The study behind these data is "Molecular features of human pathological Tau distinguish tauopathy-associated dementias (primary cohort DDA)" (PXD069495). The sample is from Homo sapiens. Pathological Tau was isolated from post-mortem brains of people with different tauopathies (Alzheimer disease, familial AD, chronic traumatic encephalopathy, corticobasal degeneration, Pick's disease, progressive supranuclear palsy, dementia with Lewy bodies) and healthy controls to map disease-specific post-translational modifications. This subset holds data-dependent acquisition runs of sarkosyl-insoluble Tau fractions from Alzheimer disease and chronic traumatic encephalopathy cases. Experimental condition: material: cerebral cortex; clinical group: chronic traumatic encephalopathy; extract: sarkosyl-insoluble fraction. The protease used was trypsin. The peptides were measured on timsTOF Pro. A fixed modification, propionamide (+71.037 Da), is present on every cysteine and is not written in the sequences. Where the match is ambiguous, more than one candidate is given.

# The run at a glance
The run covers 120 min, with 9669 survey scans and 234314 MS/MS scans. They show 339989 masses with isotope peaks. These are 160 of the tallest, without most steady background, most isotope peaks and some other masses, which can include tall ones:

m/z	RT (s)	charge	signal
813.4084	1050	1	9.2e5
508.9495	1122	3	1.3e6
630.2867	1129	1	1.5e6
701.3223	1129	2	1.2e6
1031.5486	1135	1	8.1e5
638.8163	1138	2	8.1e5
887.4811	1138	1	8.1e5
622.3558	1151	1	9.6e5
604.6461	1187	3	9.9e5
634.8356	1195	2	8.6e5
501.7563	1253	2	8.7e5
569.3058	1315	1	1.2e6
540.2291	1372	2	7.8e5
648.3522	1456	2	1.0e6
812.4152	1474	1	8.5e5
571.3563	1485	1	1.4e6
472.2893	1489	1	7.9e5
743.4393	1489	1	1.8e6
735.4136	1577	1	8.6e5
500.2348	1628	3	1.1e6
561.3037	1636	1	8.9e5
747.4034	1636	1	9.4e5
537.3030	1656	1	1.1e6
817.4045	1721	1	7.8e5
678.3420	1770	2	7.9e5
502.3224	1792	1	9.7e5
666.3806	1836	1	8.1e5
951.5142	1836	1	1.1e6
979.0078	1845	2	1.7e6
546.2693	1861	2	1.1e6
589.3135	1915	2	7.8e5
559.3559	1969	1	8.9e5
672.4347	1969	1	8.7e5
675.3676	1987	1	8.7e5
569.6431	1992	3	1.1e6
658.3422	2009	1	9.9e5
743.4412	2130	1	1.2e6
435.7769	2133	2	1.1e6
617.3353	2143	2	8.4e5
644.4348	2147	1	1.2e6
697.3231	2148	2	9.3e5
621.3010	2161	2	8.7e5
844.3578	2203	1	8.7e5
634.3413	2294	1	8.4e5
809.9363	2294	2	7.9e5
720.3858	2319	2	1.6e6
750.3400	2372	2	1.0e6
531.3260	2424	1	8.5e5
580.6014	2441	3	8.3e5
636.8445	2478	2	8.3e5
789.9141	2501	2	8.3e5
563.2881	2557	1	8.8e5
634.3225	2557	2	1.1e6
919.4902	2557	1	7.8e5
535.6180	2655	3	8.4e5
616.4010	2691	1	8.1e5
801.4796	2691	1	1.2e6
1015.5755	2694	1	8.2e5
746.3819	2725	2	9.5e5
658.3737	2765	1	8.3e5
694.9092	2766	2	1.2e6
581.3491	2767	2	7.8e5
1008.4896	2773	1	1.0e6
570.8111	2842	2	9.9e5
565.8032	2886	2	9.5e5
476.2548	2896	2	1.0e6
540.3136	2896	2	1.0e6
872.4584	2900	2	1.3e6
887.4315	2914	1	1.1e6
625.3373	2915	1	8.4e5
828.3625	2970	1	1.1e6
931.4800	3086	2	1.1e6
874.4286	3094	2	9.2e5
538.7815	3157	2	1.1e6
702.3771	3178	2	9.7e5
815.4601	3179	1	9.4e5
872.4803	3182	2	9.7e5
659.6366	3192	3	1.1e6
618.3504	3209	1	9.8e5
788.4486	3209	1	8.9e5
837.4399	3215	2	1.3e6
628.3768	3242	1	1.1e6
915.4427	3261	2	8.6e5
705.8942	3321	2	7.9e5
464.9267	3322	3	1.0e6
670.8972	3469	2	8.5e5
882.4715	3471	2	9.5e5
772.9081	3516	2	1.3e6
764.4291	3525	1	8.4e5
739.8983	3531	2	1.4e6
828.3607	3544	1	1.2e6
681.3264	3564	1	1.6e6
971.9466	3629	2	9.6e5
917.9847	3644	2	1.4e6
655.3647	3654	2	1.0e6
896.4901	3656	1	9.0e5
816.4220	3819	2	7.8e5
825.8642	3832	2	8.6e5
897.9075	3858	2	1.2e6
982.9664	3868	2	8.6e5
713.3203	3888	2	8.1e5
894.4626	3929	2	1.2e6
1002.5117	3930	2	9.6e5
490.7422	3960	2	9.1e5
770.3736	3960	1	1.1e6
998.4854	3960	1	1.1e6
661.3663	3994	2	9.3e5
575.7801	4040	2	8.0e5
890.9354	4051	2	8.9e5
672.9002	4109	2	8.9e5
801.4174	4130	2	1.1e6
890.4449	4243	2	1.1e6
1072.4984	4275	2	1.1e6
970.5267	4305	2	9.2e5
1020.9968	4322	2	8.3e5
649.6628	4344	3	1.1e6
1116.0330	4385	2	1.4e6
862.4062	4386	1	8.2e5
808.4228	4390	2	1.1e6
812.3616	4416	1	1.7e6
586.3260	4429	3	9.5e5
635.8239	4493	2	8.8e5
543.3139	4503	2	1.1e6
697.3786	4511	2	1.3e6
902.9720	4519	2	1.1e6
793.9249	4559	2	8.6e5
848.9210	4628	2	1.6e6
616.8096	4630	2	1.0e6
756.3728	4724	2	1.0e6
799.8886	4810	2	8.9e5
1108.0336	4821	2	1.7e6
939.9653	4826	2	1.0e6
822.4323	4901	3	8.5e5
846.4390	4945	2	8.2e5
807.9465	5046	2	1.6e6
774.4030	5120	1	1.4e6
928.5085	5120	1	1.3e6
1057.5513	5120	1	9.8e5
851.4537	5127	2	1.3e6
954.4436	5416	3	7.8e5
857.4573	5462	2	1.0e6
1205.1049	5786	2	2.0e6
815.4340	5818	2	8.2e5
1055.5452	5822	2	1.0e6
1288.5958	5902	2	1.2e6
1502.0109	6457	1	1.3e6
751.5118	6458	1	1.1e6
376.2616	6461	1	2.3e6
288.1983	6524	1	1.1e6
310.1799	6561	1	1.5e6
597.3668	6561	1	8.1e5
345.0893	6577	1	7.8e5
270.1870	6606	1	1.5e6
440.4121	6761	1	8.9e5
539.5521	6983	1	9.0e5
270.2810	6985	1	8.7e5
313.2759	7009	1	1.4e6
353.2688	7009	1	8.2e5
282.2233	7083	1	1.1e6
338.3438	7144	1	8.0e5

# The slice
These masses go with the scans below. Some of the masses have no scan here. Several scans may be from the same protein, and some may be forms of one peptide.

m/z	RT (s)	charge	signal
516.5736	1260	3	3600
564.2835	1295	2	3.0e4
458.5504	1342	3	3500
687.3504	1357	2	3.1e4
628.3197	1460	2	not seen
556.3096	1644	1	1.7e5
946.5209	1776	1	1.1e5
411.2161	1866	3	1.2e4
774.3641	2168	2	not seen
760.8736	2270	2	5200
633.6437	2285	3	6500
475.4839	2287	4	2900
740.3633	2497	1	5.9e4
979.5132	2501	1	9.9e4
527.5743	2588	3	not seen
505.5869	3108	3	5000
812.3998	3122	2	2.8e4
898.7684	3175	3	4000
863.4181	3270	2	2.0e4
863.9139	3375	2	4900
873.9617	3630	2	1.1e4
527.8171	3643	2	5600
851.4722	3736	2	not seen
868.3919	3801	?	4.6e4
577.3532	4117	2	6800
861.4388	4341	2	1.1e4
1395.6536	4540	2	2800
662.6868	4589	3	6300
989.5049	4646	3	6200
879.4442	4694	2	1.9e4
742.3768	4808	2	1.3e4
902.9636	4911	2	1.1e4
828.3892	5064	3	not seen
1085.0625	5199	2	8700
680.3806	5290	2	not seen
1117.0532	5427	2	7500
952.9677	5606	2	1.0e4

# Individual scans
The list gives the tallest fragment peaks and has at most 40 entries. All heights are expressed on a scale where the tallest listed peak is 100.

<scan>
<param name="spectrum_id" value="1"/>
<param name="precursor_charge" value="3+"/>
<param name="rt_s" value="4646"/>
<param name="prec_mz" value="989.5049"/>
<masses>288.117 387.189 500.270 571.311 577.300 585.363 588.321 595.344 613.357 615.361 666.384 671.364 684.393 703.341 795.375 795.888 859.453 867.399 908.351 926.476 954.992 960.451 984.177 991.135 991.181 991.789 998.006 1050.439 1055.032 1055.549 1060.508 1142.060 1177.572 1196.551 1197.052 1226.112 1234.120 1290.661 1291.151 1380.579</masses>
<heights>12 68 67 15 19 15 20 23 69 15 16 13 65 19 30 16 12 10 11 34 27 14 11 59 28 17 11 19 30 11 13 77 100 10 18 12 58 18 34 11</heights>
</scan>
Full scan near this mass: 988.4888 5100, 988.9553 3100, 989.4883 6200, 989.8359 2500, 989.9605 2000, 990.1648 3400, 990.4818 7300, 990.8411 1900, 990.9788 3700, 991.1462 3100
Peak identities: b3+ at 288.117; b4+ at 387.189; b5+ at 500.270; a6+ at 585.363; b6-H2O+ at 595.344; b6+ at 613.357; b7-H2O+ at 666.384; b7+ at 684.393; y19++ at 998.006; y20++ at 1055.032; y21++ at 1142.060; y22++ at 1177.572; b12-NH3+ at 1196.551; y23++ at 1234.120; y24++ at 1290.661
Candidate: GTEVILACNSGPALNDVTHSESLIVAER
Certainty: fairly high, 90%
Other contenders: none close
Protein: 4'-phosphopantetheine phosphatase (PANK4, Q9NVE7)

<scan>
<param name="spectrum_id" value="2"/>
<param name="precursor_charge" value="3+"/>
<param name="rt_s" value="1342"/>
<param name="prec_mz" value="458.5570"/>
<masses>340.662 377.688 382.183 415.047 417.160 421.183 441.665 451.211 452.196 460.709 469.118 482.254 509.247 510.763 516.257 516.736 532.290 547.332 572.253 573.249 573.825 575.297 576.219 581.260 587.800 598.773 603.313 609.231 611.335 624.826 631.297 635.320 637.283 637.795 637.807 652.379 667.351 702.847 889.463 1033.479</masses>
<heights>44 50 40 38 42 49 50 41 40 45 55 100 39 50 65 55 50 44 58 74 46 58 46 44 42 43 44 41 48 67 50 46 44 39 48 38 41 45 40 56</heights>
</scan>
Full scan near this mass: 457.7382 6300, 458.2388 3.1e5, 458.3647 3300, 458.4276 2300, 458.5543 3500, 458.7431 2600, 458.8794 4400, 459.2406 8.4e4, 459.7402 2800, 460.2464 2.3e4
Peak identities: y6-H2O++ at 377.688; y7++ at 451.211; y8++ at 516.736; y9-H2O++ at 572.253; y9++ at 581.260; y5+ at 635.320; y10++ at 637.795
Candidate: VLEMEHTQQMK
Certainty: high, 99%
Other contenders: none close
Protein: Dysbindin (DTNBP1, Q96EV8)

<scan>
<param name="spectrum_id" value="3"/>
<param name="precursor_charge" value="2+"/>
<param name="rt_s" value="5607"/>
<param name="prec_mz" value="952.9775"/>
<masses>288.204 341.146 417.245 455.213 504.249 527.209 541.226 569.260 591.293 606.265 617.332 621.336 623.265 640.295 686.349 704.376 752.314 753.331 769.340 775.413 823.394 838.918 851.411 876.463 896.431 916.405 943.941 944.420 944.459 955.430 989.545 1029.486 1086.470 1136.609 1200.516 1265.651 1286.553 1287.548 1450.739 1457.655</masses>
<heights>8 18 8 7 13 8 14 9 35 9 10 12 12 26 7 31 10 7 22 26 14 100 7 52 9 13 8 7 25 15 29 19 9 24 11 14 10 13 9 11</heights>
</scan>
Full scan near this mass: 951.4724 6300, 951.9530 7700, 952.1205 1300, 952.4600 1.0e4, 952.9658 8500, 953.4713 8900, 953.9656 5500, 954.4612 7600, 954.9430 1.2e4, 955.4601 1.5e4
Peak identities: y2+ at 288.204; int. PEN at 341.146; y3+ at 417.245; b4+ at 455.213; int. PENAE at 541.226; b5+ at 569.260; y4+ at 591.293; b6-NH3+ at 623.265; b6+ at 640.295; y5+ at 704.376; b7-NH3+ at 752.314; b7+ at 769.340; y6+ at 775.413; y14++ at 838.918; y7+ at 876.463; y15++ at 896.431; b8+ at 916.405; precursor-NH3++ at 944.459; y8+ at 989.545; b9+ at 1029.486; y9+ at 1136.609; y10+ at 1265.651; y12+ at 1450.739
Candidate: IDPENAEFLTALCELR
Certainty: high, 99%
Other contenders: none close
Protein: Interferon-induced protein with tetratricopeptide repeats 5 (IFIT5, Q13325)

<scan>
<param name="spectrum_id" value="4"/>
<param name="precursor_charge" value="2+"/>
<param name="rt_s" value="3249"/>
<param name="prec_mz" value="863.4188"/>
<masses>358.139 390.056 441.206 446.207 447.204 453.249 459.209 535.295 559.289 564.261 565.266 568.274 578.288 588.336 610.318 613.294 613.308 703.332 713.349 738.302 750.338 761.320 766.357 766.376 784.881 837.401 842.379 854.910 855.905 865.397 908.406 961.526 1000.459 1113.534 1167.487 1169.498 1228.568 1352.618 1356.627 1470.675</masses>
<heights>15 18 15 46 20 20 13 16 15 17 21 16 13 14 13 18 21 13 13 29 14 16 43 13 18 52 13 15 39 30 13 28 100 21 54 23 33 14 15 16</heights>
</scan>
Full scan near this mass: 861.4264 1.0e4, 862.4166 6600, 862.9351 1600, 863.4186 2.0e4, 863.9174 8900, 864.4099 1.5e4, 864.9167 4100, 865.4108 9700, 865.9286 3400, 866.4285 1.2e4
Peak identities: y4+ at 535.295; b7+ at 613.294; y6+ at 766.357; y7+ at 837.401; precursor-NH3++ at 854.910; y8+ at 1000.459; y9+ at 1113.534; y10+ at 1228.568; y12+ at 1356.627; y13+ at 1470.675
Candidate: AALNGADIYAGCCTLK
Certainty: high, 99%
Other contenders: none close
Protein: Heterogeneous nuclear ribonucleoprotein L-like (HNRNPLL, Q8WVV9)

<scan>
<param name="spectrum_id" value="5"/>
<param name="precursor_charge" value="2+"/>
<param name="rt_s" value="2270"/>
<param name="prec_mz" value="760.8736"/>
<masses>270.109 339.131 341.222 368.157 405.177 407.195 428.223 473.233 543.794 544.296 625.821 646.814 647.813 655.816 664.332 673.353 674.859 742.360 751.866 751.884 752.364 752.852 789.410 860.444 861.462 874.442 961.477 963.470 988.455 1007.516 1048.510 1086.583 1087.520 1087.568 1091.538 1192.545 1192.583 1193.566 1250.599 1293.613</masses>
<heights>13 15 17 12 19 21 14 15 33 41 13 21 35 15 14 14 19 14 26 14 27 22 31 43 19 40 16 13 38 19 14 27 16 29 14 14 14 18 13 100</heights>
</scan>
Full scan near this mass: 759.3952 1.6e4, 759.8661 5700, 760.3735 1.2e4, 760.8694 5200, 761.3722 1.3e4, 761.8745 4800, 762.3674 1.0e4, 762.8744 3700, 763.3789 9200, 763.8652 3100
Peak identities: b5+ at 473.233; precursor-H2O++ at 751.866; precursor-NH3++ at 752.364; y7+ at 874.442; y8+ at 961.477; y9+ at 1048.510; y11+ at 1192.545; y12+ at 1293.613
Candidate: VQTGSSSPCLDLSR
Certainty: fairly high, 90%
Other contenders: none close
Protein: 4'-phosphopantetheine phosphatase (PANK4, Q9NVE7)

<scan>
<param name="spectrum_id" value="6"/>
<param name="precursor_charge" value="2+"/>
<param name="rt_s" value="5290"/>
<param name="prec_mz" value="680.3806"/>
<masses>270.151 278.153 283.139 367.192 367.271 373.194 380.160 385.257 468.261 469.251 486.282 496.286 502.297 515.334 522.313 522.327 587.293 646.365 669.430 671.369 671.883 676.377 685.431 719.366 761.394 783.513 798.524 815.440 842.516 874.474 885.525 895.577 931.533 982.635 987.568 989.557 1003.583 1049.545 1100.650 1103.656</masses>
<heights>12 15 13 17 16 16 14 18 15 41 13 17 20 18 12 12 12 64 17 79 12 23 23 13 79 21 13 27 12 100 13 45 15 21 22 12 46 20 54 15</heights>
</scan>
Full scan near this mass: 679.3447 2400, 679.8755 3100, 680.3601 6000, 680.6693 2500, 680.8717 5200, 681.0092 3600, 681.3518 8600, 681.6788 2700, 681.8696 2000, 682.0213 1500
Peak identities: b3+ at 373.194; y3+ at 385.257; b4-H2O+ at 468.261; b4-NH3+ at 469.251; b4+ at 486.282; y5+ at 646.365; precursor-H2O++ at 671.369; y6+ at 761.394; y7+ at 874.474; y8+ at 987.568; y9+ at 1100.650
Candidate: QMLIIDNFIPR
Certainty: high, 99%
Other contenders: none close
Protein: Kinesin-like protein KIF3A (KIF3A, Q9Y496)

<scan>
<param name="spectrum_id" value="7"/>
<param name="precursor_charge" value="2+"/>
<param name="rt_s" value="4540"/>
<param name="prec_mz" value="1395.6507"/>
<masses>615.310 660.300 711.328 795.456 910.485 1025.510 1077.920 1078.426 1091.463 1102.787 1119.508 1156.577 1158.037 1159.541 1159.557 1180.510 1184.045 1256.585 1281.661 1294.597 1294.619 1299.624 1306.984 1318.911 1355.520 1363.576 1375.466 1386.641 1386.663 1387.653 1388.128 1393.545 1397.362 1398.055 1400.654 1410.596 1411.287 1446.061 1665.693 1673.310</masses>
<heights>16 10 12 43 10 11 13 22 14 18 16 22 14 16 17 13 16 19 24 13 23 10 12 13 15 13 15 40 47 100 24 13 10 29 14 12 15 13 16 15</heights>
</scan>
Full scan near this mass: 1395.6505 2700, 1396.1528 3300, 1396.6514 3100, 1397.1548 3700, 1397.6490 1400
Peak identities: no assignments
Candidate: no peptide assigned

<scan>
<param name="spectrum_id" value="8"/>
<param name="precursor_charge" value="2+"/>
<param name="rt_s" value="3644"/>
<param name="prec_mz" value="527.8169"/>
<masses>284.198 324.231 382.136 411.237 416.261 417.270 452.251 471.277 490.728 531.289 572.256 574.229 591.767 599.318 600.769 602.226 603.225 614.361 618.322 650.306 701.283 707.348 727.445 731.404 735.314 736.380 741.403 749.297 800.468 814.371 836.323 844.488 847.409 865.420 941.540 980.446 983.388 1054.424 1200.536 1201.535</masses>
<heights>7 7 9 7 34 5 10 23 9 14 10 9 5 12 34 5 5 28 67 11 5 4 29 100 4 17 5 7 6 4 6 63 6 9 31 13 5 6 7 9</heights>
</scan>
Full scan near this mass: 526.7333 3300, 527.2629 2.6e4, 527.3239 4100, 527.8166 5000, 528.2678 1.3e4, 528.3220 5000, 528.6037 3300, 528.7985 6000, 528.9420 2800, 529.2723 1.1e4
Peak identities: b3+ at 324.231; y4+ at 416.261; y9++ at 471.277; y5+ at 531.289; y6+ at 618.322; y7+ at 731.404; y8+ at 844.488; y9+ at 941.540
Candidate: IPLISDAGLR
Certainty: high, 99%
Other contenders: none close
Protein: LETM1 domain-containing protein 1 (LETMD1, Q6P1Q0)

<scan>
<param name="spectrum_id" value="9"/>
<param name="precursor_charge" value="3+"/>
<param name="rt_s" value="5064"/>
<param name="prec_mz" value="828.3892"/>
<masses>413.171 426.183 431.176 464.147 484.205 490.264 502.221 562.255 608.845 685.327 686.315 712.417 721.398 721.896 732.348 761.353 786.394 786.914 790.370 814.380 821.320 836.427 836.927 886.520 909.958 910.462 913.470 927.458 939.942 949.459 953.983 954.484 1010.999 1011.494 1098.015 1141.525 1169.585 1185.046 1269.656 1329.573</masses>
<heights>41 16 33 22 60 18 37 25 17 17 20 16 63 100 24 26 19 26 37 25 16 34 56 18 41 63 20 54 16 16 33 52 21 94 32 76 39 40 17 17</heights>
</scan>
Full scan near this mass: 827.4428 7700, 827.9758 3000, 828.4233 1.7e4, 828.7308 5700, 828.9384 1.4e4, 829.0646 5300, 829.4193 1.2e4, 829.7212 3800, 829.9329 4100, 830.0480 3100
Peak identities: int. SSCD at 464.147; y13++ at 786.394; y14++ at 836.927; y15++ at 910.462; y7+ at 913.470; y16++ at 953.983; y16++ isotope at 954.484; y17++ at 1011.494
Candidate: LSSCDSFTSTIN[Deamidated]ELNHCLSLR
Certainty: low, 55%
Other contenders: none close
Protein: Bifunctional glutamate/proline--tRNA ligase (EPRS1, P07814), if the peptide is right

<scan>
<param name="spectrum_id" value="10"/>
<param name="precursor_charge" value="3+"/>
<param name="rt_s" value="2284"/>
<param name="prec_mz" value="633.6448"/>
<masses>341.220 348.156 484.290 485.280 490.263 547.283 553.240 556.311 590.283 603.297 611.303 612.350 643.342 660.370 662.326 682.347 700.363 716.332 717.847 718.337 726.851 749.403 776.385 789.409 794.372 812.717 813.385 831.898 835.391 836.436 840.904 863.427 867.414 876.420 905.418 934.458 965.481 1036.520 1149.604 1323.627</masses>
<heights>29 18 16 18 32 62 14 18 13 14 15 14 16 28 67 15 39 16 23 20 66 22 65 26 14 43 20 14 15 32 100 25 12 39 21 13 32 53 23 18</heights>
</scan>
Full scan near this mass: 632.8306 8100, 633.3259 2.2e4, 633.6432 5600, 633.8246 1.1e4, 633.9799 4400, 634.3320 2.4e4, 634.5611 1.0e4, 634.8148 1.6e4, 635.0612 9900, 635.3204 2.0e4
Peak identities: b3+ at 348.156; y4+ at 484.290; y5+ at 612.350; y11++ at 662.326; y12-H2O++ at 717.847; y12-NH3++ at 718.337; y12++ at 726.851; y6+ at 749.403; y13++ at 776.385; y14-H2O++ at 831.898; y7+ at 836.436; y14++ at 840.904; y15-H2O++ at 867.414; y15++ at 876.420; y8+ at 965.481; y9+ at 1036.520; y10+ at 1149.604
Candidate: FAEVECLAESHQHLSK
Certainty: high, 99%
Other contenders: none close
Protein: Chromodomain-helicase-DNA-binding protein 4 (CHD4, Q14839)
Probably mixed in: VGEVCHITCKPEYAYGSAGSPPK/4 at m/z 634.56, with y3+ at 341.220; y6+ at 556.311; y7+ at 643.342; y8+ at 700.363; y9+ at 863.427; y10+ at 934.458; y13+ at 1323.627

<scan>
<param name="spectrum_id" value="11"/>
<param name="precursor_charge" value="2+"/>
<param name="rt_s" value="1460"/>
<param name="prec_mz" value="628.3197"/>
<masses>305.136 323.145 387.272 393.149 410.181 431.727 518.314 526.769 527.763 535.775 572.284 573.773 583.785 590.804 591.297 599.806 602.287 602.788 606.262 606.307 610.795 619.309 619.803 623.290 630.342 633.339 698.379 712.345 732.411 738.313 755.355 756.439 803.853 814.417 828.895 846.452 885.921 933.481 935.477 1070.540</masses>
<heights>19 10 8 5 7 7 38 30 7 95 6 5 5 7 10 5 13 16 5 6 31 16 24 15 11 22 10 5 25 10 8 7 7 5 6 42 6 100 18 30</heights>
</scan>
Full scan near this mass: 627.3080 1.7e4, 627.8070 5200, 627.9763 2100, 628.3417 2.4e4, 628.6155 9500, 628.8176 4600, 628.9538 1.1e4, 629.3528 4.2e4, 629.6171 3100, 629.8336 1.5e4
Peak identities: b3-H2O+ at 305.136; b3+ at 323.145; y3+ at 387.272; b4-NH3+ at 393.149; b4+ at 410.181; y4+ at 518.314; y9-H2O++ at 526.769; y9++ at 535.775; y10-H2O++ at 590.804; y10-NH3++ at 591.297; y10++ at 599.806; b6-NH3+ at 606.262; precursor-H2O++ at 619.309; precursor-NH3++ at 619.803; b6+ at 623.290; y5+ at 633.339; y6+ at 732.411; b7+ at 738.313; y7+ at 846.452; y8+ at 933.481; y9+ at 1070.540
Candidate: GQHSNVDMLVR
Certainty: high, 99%
Other contenders: none close
Protein: 4'-phosphopantetheine phosphatase (PANK4, Q9NVE7)

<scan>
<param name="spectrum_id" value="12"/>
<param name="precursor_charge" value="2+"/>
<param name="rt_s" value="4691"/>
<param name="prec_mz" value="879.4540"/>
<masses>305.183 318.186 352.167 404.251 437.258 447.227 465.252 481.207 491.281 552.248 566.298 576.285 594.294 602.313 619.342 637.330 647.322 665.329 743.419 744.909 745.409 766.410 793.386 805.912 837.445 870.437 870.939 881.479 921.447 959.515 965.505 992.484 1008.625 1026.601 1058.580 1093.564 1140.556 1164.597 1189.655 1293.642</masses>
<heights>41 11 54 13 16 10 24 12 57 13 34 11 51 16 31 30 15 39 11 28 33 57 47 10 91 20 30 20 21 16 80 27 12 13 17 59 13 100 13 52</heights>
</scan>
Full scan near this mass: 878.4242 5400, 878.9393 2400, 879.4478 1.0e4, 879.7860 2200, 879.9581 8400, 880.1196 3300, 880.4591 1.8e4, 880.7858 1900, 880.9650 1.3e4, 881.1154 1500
Peak identities: y3+ at 305.183; b3+ at 352.167; y4+ at 404.251; a4+ at 437.258; int. GFLE at 447.227; b4+ at 465.252; y5+ at 491.281; a5+ at 566.298; b5-H2O+ at 576.285; b5+ at 594.294; y6-NH3+ at 602.313; y6+ at 619.342; a6+ at 637.330; y12++ at 647.322; b6+ at 665.329; y7+ at 766.410; b7+ at 793.386; y15++ at 805.912; y8+ at 837.445; precursor-H2O++ at 870.437; precursor-NH3++ at 870.939; b8+ at 921.447; y9+ at 965.505; b9+ at 992.484; y10+ at 1093.564; y11+ at 1164.597; y12+ at 1293.642
Candidate: FGFLEAQQAFQSVGTK
Certainty: high, 99%
Other contenders: none close
Protein: Bifunctional glutamate/proline--tRNA ligase (EPRS1, P07814)

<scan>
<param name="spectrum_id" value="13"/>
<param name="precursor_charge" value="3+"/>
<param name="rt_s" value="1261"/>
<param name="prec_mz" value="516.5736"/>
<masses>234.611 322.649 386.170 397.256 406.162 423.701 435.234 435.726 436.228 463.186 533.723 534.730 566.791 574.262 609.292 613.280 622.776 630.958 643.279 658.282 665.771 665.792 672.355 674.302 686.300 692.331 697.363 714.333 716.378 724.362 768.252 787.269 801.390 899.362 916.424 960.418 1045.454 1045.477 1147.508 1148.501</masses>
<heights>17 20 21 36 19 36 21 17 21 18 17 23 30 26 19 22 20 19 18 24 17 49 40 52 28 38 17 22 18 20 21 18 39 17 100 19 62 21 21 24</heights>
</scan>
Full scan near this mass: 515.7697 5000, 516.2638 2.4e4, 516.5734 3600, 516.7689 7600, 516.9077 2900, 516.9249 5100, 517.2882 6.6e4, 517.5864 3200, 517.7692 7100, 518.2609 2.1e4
Peak identities: y3+ at 397.256; y11-NH3++ at 665.792; y5+ at 672.355; y11++ at 674.302; y6+ at 801.390; y7+ at 916.424; y8+ at 1045.454
Candidate: SLSNTEDECTHLK
Certainty: high, 99%
Other contenders: none close
Protein: Sarcolemmal membrane-associated protein (SLMAP, Q14BN4)

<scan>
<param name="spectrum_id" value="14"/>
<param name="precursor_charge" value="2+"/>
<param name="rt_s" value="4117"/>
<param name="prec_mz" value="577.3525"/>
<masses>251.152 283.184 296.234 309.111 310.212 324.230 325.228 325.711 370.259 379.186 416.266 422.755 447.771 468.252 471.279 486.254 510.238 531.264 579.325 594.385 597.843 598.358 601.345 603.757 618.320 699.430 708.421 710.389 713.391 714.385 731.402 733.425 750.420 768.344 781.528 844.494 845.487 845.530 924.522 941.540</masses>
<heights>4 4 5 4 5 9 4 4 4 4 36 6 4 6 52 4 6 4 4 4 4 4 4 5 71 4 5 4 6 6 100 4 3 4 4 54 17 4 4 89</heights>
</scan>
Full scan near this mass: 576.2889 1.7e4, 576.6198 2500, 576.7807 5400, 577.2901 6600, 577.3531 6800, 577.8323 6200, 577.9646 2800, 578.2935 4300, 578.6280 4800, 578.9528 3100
Compared with scan 8, this peptide measures about 99.07 Da heavier. The peaks in common include scan 8's y4+, y6+, y7+, y8+, y9+ and y9++.
Peak identities: b3+ at 310.212; int. IPL at 324.230; y4+ at 416.266; y8++ at 422.755; y9++ at 471.279; y6+ at 618.320; y7-H2O+ at 713.391; y7-NH3+ at 714.385; y7+ at 731.402; y8+ at 844.494; y9-NH3+ at 924.522; y9+ at 941.540
Candidate: VIPLISDAGLR
Certainty: high, 99%
Other contenders: none close
Protein: LETM1 domain-containing protein 1 (LETMD1, Q6P1Q0)

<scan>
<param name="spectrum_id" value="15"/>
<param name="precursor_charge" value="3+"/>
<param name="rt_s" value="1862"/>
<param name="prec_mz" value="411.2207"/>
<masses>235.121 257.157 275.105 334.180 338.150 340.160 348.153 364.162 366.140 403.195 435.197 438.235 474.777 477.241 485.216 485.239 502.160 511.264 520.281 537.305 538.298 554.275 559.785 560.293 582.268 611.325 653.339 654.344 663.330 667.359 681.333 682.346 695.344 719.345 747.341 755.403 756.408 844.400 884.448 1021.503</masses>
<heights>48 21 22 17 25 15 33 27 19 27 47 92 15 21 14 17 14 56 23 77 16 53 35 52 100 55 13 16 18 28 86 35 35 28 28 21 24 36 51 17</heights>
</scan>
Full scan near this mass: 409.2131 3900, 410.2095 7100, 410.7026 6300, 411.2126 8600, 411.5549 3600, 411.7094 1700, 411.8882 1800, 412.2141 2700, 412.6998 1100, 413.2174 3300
Peak identities: y5-NH3++ at 334.180; int. EAF at 348.153; int. PHE at 364.162; int. PHEA at 435.197; y3+ at 438.235; b4+ at 477.241; int. HEAF at 485.216; y8++ at 511.264; y4-NH3+ at 520.281; y4+ at 537.305; y9++ at 559.785; int. PHEAF at 582.268; a6+ at 667.359; int. PHEAFV at 681.333; b6+ at 695.344; y6+ at 755.403; y7+ at 884.448; y8+ at 1021.503
Candidate: IPHEAFVYQK
Certainty: high, 99%
Other contenders: none close
Protein: 4'-phosphopantetheine phosphatase (PANK4, Q9NVE7)

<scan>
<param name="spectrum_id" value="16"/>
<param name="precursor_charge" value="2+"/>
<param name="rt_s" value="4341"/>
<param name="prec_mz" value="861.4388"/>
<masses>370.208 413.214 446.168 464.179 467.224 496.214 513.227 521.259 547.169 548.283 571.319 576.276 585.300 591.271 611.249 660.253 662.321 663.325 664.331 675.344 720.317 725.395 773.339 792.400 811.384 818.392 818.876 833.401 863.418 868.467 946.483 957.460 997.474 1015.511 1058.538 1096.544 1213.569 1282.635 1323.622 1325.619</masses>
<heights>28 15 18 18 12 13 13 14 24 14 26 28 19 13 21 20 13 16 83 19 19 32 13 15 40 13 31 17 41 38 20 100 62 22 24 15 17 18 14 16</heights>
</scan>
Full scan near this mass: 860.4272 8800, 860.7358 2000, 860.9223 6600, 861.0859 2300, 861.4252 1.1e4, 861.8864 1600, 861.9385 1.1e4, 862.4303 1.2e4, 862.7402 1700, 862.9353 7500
Peak identities: b3+ at 370.208; y6+ at 664.331; b7+ at 725.395; y8+ at 997.474; b9+ at 1058.538; y9+ at 1096.544
Candidate: IQQAGQVWFPDSAFK
Certainty: fairly high, 90%
Other contenders: none close
Protein: Acetyl-CoA carboxylase 1 (ACACA, Q13085)

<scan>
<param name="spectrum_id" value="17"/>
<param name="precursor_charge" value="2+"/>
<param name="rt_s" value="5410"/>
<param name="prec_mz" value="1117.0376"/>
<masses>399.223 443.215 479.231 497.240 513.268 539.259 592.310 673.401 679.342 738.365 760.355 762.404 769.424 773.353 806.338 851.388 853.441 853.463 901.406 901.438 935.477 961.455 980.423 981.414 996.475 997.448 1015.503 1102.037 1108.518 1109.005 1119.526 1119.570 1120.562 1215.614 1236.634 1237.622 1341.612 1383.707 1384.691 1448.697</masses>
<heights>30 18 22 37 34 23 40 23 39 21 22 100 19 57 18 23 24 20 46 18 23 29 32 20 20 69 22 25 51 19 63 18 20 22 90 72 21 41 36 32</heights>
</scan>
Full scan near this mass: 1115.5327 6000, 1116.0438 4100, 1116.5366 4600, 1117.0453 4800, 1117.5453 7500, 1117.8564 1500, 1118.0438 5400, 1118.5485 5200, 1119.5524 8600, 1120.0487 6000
Peak identities: b4+ at 399.223; b5+ at 513.268; y7+ at 762.404; b8-NH3+ at 980.423; b8+ at 997.448; precursor-NH3++ at 1108.518; y11+ at 1236.634; y12+ at 1383.707
Candidate: LGVENCYFPMFVSQSALEK
Certainty: fairly high, 90%
Other contenders: none close
Protein: Bifunctional glutamate/proline--tRNA ligase (EPRS1, P07814)

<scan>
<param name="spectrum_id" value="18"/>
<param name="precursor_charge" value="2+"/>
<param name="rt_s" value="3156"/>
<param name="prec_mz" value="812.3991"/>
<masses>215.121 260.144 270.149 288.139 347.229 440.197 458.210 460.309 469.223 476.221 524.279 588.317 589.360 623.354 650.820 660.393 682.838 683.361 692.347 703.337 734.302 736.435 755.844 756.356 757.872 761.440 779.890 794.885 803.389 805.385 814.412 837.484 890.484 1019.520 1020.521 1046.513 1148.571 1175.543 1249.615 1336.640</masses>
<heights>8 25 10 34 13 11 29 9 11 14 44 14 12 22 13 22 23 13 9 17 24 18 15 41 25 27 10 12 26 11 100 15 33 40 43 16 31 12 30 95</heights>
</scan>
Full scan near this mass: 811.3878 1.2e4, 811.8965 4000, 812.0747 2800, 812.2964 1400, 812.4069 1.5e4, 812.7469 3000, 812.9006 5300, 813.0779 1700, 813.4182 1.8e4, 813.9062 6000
Peak identities: a2+ at 260.144; b2+ at 288.139; y3+ at 347.229; b4-H2O+ at 458.210; y4+ at 460.309; b4+ at 476.221; y5+ at 589.360; y6+ at 660.393; b6+ at 734.302; y13++ at 755.844; y7+ at 761.440; precursor-H2O++ at 803.389; y8+ at 890.484; y9+ at 1019.520; y9+ isotope at 1020.521; y10+ at 1148.571; y11+ at 1249.615; y12+ at 1336.640
Candidate: LCSTEEETAELLSK
Certainty: high, 99%
Other contenders: none close
Protein: Inositol polyphosphate 1-phosphatase (INPP1, P49441)
Probably mixed in: LEQENCTLVTTFR/2 at m/z 812.91, with y4+ at 524.279; y5+ at 623.354; y6+ at 736.435; y7+ at 837.484

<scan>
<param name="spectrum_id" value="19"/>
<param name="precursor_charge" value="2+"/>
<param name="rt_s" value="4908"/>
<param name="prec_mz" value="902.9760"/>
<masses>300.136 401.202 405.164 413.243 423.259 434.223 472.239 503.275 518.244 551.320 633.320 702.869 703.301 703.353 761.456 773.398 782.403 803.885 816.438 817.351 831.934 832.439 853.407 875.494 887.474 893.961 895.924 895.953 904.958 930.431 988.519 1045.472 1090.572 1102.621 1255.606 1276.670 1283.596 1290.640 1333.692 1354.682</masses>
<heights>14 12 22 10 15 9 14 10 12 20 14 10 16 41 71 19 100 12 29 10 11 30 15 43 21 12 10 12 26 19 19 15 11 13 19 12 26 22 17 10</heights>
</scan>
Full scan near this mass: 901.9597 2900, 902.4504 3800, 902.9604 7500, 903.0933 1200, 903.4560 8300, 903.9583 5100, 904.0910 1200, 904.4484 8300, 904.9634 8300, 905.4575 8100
Peak identities: b4+ at 401.202; y3+ at 423.259; b5+ at 472.239; y4+ at 551.320; y12++ at 702.869; b7+ at 703.301; y6+ at 761.456; b8+ at 817.351; y7+ at 875.494; precursor-H2O++ at 893.961; b9+ at 930.431; y9+ at 1102.621; y10+ at 1276.670; y11+ at 1333.692
Candidate: ALTDAGCNLNPLQYIK
Certainty: high, 99%
Other contenders: none close
Protein: Sec1 family domain-containing protein 1 (SCFD1, Q8WVM8)

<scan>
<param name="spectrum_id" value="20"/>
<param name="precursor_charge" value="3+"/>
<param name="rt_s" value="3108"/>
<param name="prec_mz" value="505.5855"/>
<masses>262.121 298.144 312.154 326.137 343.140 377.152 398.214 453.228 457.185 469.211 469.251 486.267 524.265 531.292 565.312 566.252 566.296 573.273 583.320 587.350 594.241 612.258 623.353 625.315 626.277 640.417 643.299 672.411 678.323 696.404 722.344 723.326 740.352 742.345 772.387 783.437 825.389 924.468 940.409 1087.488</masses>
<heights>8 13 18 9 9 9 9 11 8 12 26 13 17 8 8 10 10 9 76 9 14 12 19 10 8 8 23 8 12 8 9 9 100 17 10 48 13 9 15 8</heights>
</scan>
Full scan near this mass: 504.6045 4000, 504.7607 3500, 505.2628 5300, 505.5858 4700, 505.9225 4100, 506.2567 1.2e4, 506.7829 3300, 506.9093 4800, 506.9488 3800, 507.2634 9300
Peak identities: b2+ at 262.121; b3+ at 377.152; y3+ at 398.214; int. PCAN at 457.185; y4+ at 469.251; b5-H2O+ at 573.273; y5-NH3+ at 626.277; y5+ at 643.299; y6-NH3+ at 723.326; y6+ at 740.352; y8+ at 924.468
Candidate: NFDLTAIPCANHK
Certainty: high, 99%
Other contenders: none close
Protein: Acetyl-CoA carboxylase 1 (ACACA, Q13085)

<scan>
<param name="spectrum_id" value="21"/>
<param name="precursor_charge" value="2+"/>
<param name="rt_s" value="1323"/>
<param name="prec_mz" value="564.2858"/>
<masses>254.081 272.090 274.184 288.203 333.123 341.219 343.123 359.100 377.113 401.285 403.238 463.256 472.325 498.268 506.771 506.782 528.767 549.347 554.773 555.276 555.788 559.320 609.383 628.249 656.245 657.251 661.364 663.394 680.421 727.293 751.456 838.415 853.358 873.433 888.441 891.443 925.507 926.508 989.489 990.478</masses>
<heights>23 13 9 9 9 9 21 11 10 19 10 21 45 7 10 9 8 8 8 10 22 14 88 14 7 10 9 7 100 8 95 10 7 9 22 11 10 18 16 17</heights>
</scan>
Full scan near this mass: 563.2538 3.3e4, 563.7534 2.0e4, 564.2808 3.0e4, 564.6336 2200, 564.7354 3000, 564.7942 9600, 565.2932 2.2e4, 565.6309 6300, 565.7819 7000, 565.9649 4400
Peak identities: y2+ at 288.203; int. SCA at 333.123; b3-H2O+ at 359.100; b3+ at 377.113; y3+ at 401.285; y8++ at 463.256; y4+ at 472.325; y9++ at 506.771; precursor-H2O++ at 555.276; y5+ at 609.383; a6+ at 628.249; b6+ at 656.245; y6-NH3+ at 663.394; y6+ at 680.421; y7+ at 751.456; y8+ at 925.507
Candidate: DSCAAHAILR
Certainty: high, 99%
Other contenders: none close
Protein: Inositol polyphosphate 1-phosphatase (INPP1, P49441)

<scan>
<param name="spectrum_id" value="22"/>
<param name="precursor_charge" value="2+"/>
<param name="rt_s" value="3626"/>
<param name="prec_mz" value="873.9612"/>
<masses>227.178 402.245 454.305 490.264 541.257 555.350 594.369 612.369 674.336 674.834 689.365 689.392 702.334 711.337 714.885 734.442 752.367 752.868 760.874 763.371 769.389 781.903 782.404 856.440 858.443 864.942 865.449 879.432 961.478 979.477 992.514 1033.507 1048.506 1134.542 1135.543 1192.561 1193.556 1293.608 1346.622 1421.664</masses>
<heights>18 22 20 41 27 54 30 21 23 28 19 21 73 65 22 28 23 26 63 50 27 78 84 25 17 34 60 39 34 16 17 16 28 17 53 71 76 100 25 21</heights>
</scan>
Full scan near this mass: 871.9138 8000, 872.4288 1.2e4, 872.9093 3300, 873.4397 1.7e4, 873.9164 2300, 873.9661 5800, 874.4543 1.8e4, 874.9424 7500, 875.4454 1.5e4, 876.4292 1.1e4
Compared with scan 5, this peptide measures about 226.18 Da heavier. The peaks in common include that scan's y8+, y9+, y11+ and y12+.
Peak identities: b2+ at 227.178; b4+ at 454.305; y4+ at 490.264; b5+ at 555.350; b6-H2O+ at 594.369; b6+ at 612.369; y13-H2O++ at 702.334; y13++ at 711.337; y14-NH3++ at 752.367; y14-NH3++ isotope at 752.868; y14++ at 760.874; b9-NH3+ at 856.440; precursor-H2O++ at 864.942; precursor-NH3++ at 865.449; y8+ at 961.478; y9+ at 1048.506; y10+ at 1135.543; y11+ at 1192.561; y11+ isotope at 1193.556; y12+ at 1293.608; y13+ at 1421.664
Candidate: LLVQTGSSSPCLDLSR
Certainty: high, 99%
Other contenders: none close
Protein: 4'-phosphopantetheine phosphatase (PANK4, Q9NVE7)

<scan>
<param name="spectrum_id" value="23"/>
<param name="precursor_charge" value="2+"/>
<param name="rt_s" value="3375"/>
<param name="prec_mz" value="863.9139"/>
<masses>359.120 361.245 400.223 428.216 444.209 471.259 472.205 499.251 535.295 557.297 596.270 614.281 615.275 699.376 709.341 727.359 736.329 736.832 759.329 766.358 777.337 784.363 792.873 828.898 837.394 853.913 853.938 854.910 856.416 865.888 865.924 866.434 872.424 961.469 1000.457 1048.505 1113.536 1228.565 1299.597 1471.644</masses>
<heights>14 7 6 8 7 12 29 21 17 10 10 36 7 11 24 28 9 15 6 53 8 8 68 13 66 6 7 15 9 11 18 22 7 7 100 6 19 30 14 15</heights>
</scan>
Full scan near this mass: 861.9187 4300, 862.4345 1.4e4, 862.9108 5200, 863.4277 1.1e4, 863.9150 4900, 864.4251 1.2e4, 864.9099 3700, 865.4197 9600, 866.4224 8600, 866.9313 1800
Against scan 4, this peptide measures about 0.99 Da heavier. Recurring here: that scan's y4+, y6+, y7+, y8+, y9+ and y10+. Moved by the same mass: that scan's b7+ to 614.281, y13+ to 1471.644.
Peak identities: int. N[Deamidated]GAD at 359.120; y3+ at 361.245; b5+ at 428.216; a6+ at 471.259; b6+ at 499.251; y4+ at 535.295; b7-H2O+ at 596.270; b7+ at 614.281; y5+ at 709.341; b8+ at 727.359; y13++ at 736.329; y13++ isotope at 736.832; y6+ at 766.358; y14-NH3++ at 784.363; y14++ at 792.873; y7+ at 837.394; precursor-H2O++ at 854.910; b9-H2O+ at 872.424; b10+ at 961.469; y8+ at 1000.457; y9+ at 1113.536; y10+ at 1228.565; y11+ at 1299.597; y13+ at 1471.644
Candidate: AALN[Deamidated]GADIYAGCCTLK
Certainty: fairly high, 95%
Other contenders: none close
Protein: Heterogeneous nuclear ribonucleoprotein L-like (HNRNPLL, Q8WVV9)

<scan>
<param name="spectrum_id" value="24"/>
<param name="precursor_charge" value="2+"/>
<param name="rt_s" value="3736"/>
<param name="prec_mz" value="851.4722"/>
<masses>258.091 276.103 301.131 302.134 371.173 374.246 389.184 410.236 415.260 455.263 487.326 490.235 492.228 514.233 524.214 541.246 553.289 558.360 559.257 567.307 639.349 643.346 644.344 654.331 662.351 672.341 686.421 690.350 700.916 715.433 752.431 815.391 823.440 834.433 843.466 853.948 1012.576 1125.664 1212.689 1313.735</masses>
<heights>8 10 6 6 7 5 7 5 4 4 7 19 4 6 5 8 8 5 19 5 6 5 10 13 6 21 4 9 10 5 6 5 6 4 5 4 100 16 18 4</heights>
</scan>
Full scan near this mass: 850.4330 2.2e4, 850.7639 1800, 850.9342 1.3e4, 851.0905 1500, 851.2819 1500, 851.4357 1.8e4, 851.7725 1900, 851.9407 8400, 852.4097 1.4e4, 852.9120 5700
Peak identities: b2-H2O+ at 258.091; b2+ at 276.103; b3-H2O+ at 371.173; y3+ at 374.246; b3+ at 389.184; y4+ at 487.326; b4+ at 490.235; y5+ at 558.360; b5-H2O+ at 559.257; int. PQTQAL at 639.349; a6+ at 662.351; b6-H2O+ at 672.341; y6+ at 686.421; b6+ at 690.350; y9+ at 1012.576; y10+ at 1125.664; y11+ at 1212.689; y12+ at 1313.735
Candidate: CTLTSIPQTQALLNK
Certainty: high, 99%
Other contenders: none close
Protein: Protein transport protein Sec24A (SEC24A, O95486)

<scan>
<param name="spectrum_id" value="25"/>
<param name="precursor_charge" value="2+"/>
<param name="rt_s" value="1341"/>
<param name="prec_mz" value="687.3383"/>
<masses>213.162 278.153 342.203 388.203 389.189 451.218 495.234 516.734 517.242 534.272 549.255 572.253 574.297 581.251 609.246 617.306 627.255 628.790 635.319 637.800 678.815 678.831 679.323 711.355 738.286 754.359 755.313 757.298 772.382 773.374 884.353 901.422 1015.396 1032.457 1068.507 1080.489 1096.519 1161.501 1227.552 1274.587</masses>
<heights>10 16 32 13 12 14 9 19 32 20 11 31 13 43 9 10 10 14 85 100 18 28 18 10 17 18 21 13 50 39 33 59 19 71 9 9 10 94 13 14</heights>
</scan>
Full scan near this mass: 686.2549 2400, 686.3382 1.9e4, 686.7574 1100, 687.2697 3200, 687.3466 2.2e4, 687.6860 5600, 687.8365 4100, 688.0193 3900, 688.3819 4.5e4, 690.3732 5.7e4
The same neutral mass as scan 2, in a different charge state and at about the same time. The peaks in common include that scan's y5+, y7++, y8++, y9++ and y10++.
Peak identities: b2+ at 213.162; y2+ at 278.153; b3+ at 342.203; y3-H2O+ at 388.203; y3-NH3+ at 389.189; y7++ at 451.218; int. HTQQ at 495.234; y8++ at 516.734; y4-NH3+ at 517.242; y4+ at 534.272; y9-H2O++ at 572.253; y9++ at 581.251; y5-H2O+ at 617.306; y10-H2O++ at 628.790; y5+ at 635.319; y10++ at 637.800; precursor-NH3++ at 678.815; precursor-NH3++ isotope at 679.323; y6-H2O+ at 754.359; y6+ at 772.382; y7+ at 901.422; y8+ at 1032.457; b9+ at 1096.519; y9+ at 1161.501; b10+ at 1227.552; y10+ at 1274.587
Candidate: VLEMEHTQQMK
Certainty: high, 99%
Other contenders: none close
Protein: Dysbindin (DTNBP1, Q96EV8)

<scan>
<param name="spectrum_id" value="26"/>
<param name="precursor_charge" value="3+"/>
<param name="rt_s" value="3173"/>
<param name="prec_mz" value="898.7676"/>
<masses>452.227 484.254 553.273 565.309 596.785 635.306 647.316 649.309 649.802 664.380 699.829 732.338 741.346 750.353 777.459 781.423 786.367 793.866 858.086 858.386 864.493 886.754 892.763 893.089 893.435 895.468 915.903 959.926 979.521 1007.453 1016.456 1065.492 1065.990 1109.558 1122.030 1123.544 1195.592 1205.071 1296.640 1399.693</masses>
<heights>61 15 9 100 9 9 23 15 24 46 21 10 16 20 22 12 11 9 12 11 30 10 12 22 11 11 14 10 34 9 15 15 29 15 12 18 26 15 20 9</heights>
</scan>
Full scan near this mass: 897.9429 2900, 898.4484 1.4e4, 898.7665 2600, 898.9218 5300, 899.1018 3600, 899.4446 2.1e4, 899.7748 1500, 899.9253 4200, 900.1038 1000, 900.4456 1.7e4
Peak identities: y3+ at 452.227; b4+ at 484.254; b10-H2O++ at 553.273; y4+ at 565.309; b11++ at 649.309; y5+ at 664.380; b12++ at 699.829; b13-H2O++ at 741.346; b13++ at 750.353; y6+ at 777.459; b7+ at 781.423; y13++ at 786.367; b14++ at 793.866; b15++ at 858.386; y7+ at 864.493; precursor-H2O+++ at 892.763; precursor-NH3+++ at 893.089; b8+ at 895.468; b16++ at 915.903; y8+ at 979.521; b18-NH3++ at 1007.453; b19++ at 1065.492; b19++ isotope at 1065.990; b20++ at 1122.030; b10+ at 1123.544; y10+ at 1195.592; y21++ at 1205.071; y11+ at 1296.640
Candidate: ERPTPSLNNNCTTSEDSLVLYNR
Certainty: high, 99%
Other contenders: none close
Protein: Bifunctional glutamate/proline--tRNA ligase (EPRS1, P07814)

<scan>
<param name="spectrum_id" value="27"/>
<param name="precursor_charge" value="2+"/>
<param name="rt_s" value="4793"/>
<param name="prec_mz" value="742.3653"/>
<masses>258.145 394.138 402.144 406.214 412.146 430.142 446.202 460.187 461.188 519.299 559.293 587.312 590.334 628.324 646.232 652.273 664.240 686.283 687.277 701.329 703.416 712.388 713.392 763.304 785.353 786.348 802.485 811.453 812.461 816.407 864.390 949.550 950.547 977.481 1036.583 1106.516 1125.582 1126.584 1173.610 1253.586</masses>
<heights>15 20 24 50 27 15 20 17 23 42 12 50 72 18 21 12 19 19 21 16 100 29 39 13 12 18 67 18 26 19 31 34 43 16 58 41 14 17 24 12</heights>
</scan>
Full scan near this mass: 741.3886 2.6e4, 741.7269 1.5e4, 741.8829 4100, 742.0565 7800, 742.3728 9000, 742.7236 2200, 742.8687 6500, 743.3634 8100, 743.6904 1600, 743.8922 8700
Peak identities: y2-NH3+ at 258.145; y3+ at 406.214; b4-H2O+ at 430.142; y4+ at 519.299; y5+ at 590.334; b6-H2O+ at 664.240; y6+ at 703.416; b7-H2O+ at 763.304; y7+ at 802.485; y8+ at 949.550; y9+ at 1036.583
Candidate: ESGCSFVLALMQK
Certainty: high, 99%
Other contenders: none close
Protein: Calpain-1 catalytic subunit (CAPN1, P07384)
Probably mixed in: TGM[Oxidation]LPANYIEFVN/2 at m/z 742.86, with b7+ at 701.329; b8+ at 864.390; b9+ at 977.481; b10+ at 1106.516; b11+ at 1253.586

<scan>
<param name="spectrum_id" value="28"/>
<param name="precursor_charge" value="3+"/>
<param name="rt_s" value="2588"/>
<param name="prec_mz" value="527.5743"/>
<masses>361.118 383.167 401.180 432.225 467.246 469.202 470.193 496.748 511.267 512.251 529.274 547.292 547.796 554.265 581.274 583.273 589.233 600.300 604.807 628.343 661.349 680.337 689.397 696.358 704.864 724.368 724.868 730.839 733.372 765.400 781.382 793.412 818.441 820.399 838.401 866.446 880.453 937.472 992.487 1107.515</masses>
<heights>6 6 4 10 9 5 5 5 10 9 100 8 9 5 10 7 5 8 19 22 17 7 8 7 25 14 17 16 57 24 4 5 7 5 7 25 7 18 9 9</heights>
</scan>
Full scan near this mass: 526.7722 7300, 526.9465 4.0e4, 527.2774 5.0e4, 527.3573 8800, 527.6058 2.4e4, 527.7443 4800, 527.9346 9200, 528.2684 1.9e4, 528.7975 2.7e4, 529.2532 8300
Peak identities: b3+ at 361.118; y7++ at 496.748; y8++ at 554.265; b5+ at 589.233; y5+ at 689.397; y6+ at 818.441; y7+ at 992.487; y8+ at 1107.515
Candidate: CGEIDCEDWIKK
Certainty: fairly high, 90%
Other contenders: none close
Protein: Bifunctional glutamate/proline--tRNA ligase (EPRS1, P07814)

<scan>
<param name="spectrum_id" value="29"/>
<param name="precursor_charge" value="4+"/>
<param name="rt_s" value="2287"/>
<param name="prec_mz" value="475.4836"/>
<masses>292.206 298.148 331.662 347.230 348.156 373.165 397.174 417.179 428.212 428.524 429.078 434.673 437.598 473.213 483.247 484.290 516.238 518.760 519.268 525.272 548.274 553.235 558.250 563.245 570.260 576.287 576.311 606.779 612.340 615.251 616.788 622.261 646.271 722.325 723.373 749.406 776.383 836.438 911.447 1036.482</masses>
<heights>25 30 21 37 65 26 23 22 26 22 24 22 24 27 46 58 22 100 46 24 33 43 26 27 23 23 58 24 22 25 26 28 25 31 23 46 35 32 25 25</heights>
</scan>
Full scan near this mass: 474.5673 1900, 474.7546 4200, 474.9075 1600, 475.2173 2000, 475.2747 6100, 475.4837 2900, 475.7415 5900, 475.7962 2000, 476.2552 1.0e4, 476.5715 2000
Same neutral mass as scan 10, in a different charge state and at about the same time. The peaks in common include that scan's b3+, y4+, y5+, y6+, y7+ and y13++.
Peak identities: y3+ at 347.230; b3+ at 348.156; int. ECL at 417.179; y8++ at 483.247; y4+ at 484.290; y9++ at 518.760; b5-H2O+ at 558.250; y5+ at 612.340; y6+ at 749.406; y13++ at 776.383; y7+ at 836.438
Candidate: FAEVECLAESHQHLSK
Certainty: high, 99%
Other contenders: none close
Protein: Chromodomain-helicase-DNA-binding protein 4 (CHD4, Q14839)

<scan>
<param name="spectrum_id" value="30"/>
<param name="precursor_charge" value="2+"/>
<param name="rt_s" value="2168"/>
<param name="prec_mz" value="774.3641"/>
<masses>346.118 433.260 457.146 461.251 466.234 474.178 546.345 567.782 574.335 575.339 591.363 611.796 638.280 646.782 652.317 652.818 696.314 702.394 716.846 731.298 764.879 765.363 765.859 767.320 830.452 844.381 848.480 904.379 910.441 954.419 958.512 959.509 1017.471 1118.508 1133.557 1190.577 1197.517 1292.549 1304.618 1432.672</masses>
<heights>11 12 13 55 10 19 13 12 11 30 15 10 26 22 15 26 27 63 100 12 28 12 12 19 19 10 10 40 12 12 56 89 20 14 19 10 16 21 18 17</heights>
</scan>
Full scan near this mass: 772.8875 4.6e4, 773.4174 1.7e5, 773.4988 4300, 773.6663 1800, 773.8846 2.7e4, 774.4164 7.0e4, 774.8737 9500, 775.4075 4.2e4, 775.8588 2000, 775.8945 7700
Peak identities: y4+ at 466.234; y6+ at 638.280; y11++ at 646.782; y12++ at 696.314; precursor-H2O++ at 765.363; precursor-H2O++ isotope at 765.859; y7+ at 767.320; y8+ at 904.379; b8+ at 910.441; y9+ at 1017.471; y10+ at 1118.508; b11+ at 1197.517; y11+ at 1292.549
Candidate: GVVCTLHEGDDFGK
Certainty: high, 99%
Other contenders: none close
Protein: Rap guanine nucleotide exchange factor 4 (RAPGEF4, Q8WZA2)

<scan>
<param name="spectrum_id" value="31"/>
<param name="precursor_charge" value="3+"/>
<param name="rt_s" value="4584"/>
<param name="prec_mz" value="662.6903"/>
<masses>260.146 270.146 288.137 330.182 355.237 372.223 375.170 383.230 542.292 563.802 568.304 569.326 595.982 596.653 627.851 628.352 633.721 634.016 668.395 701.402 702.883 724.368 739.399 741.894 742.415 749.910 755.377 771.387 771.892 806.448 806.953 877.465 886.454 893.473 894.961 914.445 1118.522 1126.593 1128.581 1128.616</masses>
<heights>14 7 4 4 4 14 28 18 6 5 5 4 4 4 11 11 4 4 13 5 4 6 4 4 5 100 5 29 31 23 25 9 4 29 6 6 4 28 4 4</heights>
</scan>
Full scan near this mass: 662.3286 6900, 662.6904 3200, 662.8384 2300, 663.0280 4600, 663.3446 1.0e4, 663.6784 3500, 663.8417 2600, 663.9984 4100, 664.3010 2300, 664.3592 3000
Peak identities: int. LC at 288.137; y4+ at 372.223; b3+ at 375.170; y10++ at 563.802; y15+++ at 595.982; y11++ at 627.851; y11++ isotope at 628.352; y7+ at 742.415; y13++ at 749.910; int. PLCELQ at 755.377; y14++ at 806.448; y14++ isotope at 806.953; y15++ at 893.473; y10+ at 1126.593
Candidate: SLCIPFKPLCELQPGAK
Certainty: fairly high, 90%
Other contenders: none close
Protein: Bifunctional glutamate/proline--tRNA ligase (EPRS1, P07814)

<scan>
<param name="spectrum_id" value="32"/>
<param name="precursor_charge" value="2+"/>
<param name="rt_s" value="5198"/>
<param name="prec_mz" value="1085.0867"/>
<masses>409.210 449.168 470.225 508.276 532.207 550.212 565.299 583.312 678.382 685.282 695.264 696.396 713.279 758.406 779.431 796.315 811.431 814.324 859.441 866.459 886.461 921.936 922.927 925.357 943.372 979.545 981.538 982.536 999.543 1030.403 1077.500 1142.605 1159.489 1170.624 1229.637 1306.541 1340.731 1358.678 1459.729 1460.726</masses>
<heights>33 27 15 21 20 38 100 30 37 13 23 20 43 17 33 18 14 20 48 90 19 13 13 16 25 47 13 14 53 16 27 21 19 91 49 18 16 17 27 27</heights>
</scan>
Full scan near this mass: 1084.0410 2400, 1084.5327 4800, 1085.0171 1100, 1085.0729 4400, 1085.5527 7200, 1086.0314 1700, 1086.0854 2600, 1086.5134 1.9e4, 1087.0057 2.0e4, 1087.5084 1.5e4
Peak identities: b8+ at 758.406; b9-H2O+ at 811.431; y8+ at 859.441; b10+ at 886.461; b11-H2O+ at 981.538; b11-H2O+ isotope at 982.536; b11+ at 999.543; y11+ at 1170.624; y13+ at 1340.731
Candidate: ASSIVAQTAGIPTLPWSGSGLR
Certainty: low, 60%
Other contenders: none close
Protein: Acetyl-CoA carboxylase 1 (ACACA, Q13085), if the peptide is right

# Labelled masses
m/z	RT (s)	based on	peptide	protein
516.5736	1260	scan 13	SLSNTEDECTHLK	SLMAP
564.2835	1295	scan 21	DSCAAHAILR	INPP1
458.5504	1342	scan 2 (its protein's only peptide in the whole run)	VLEMEHTQQMK	DTNBP1 (rests on one peptide)
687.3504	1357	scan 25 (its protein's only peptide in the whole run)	VLEMEHTQQMK	DTNBP1 (rests on one peptide)
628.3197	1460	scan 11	GQHSNVDMLVR	PANK4
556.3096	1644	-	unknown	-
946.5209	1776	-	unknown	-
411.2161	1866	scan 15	IPHEAFVYQK	PANK4
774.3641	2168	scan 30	GVVCTLHEGDDFGK	RAPGEF4
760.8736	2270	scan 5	VQTGSSSPCLDLSR	PANK4
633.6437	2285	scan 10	FAEVECLAESHQHLSK	CHD4
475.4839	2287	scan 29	FAEVECLAESHQHLSK	CHD4
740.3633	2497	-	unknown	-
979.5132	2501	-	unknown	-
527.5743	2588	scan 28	CGEIDCEDWIKK	EPRS1
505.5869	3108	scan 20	NFDLTAIPCANHK	ACACA
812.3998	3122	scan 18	LCSTEEETAELLSK	INPP1
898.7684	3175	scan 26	ERPTPSLNNNCTTSEDSLVLYNR	EPRS1
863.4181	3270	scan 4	AALNGADIYAGCCTLK	HNRNPLL
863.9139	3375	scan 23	AALN[Deamidated]GADIYAGCCTLK	HNRNPLL
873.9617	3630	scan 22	LLVQTGSSSPCLDLSR	PANK4
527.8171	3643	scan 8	IPLISDAGLR	LETMD1
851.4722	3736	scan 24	CTLTSIPQTQALLNK	SEC24A
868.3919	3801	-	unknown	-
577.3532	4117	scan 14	VIPLISDAGLR	LETMD1
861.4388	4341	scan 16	IQQAGQVWFPDSAFK	ACACA
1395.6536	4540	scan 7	unknown	-
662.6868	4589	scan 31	SLCIPFKPLCELQPGAK	EPRS1
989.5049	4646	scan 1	GTEVILACNSGPALNDVTHSESLIVAER	PANK4
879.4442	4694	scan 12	FGFLEAQQAFQSVGTK	EPRS1
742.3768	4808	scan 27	ESGCSFVLALMQK	CAPN1
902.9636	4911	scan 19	ALTDAGCNLNPLQYIK	SCFD1
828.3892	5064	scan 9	LSSCDSFTSTIN[Deamidated]ELNHCLSLR (uncertain)	EPRS1, if the peptide is right
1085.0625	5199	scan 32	ASSIVAQTAGIPTLPWSGSGLR (uncertain)	ACACA, if the peptide is right
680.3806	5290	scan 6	QMLIIDNFIPR	KIF3A
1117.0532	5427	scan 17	LGVENCYFPMFVSQSALEK	EPRS1
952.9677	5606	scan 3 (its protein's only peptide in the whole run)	IDPENAEFLTALCELR	IFIT5 (rests on one peptide)

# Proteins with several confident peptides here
- Scans 1, 5, 11, 15 and 22: 5 peptides of 4'-phosphopantetheine phosphatase (PANK4, Q9NVE7). These scans cover residues 162-171, 245-255, 644-671 and 689-704 of its 773 residues.
- Scans 8 and 14: 2 peptides of LETM1 domain-containing protein 1 (LETMD1, Q6P1Q0). These scans cover residues 201-211 of its 360 residues.
- Scans 12, 17, 26, 28 and 31: 5 peptides of Bifunctional glutamate/proline--tRNA ligase (EPRS1, P07814). These scans cover residues 151-166, 734-756, 1071-1089, 1448-1459 and 1478-1494 of its 1512 residues. Scan 9 may belong here too.
- Scans 16 and 20: 2 peptides of Acetyl-CoA carboxylase 1 (ACACA, Q13085). These scans cover residues 1388-1400 and 2011-2025 of its 2346 residues. Scan 32 may belong here too.
- Scans 18 and 21: 2 peptides of Inositol polyphosphate 1-phosphatase (INPP1, P49441). These scans cover residues 96-109 and 316-325 of its 399 residues.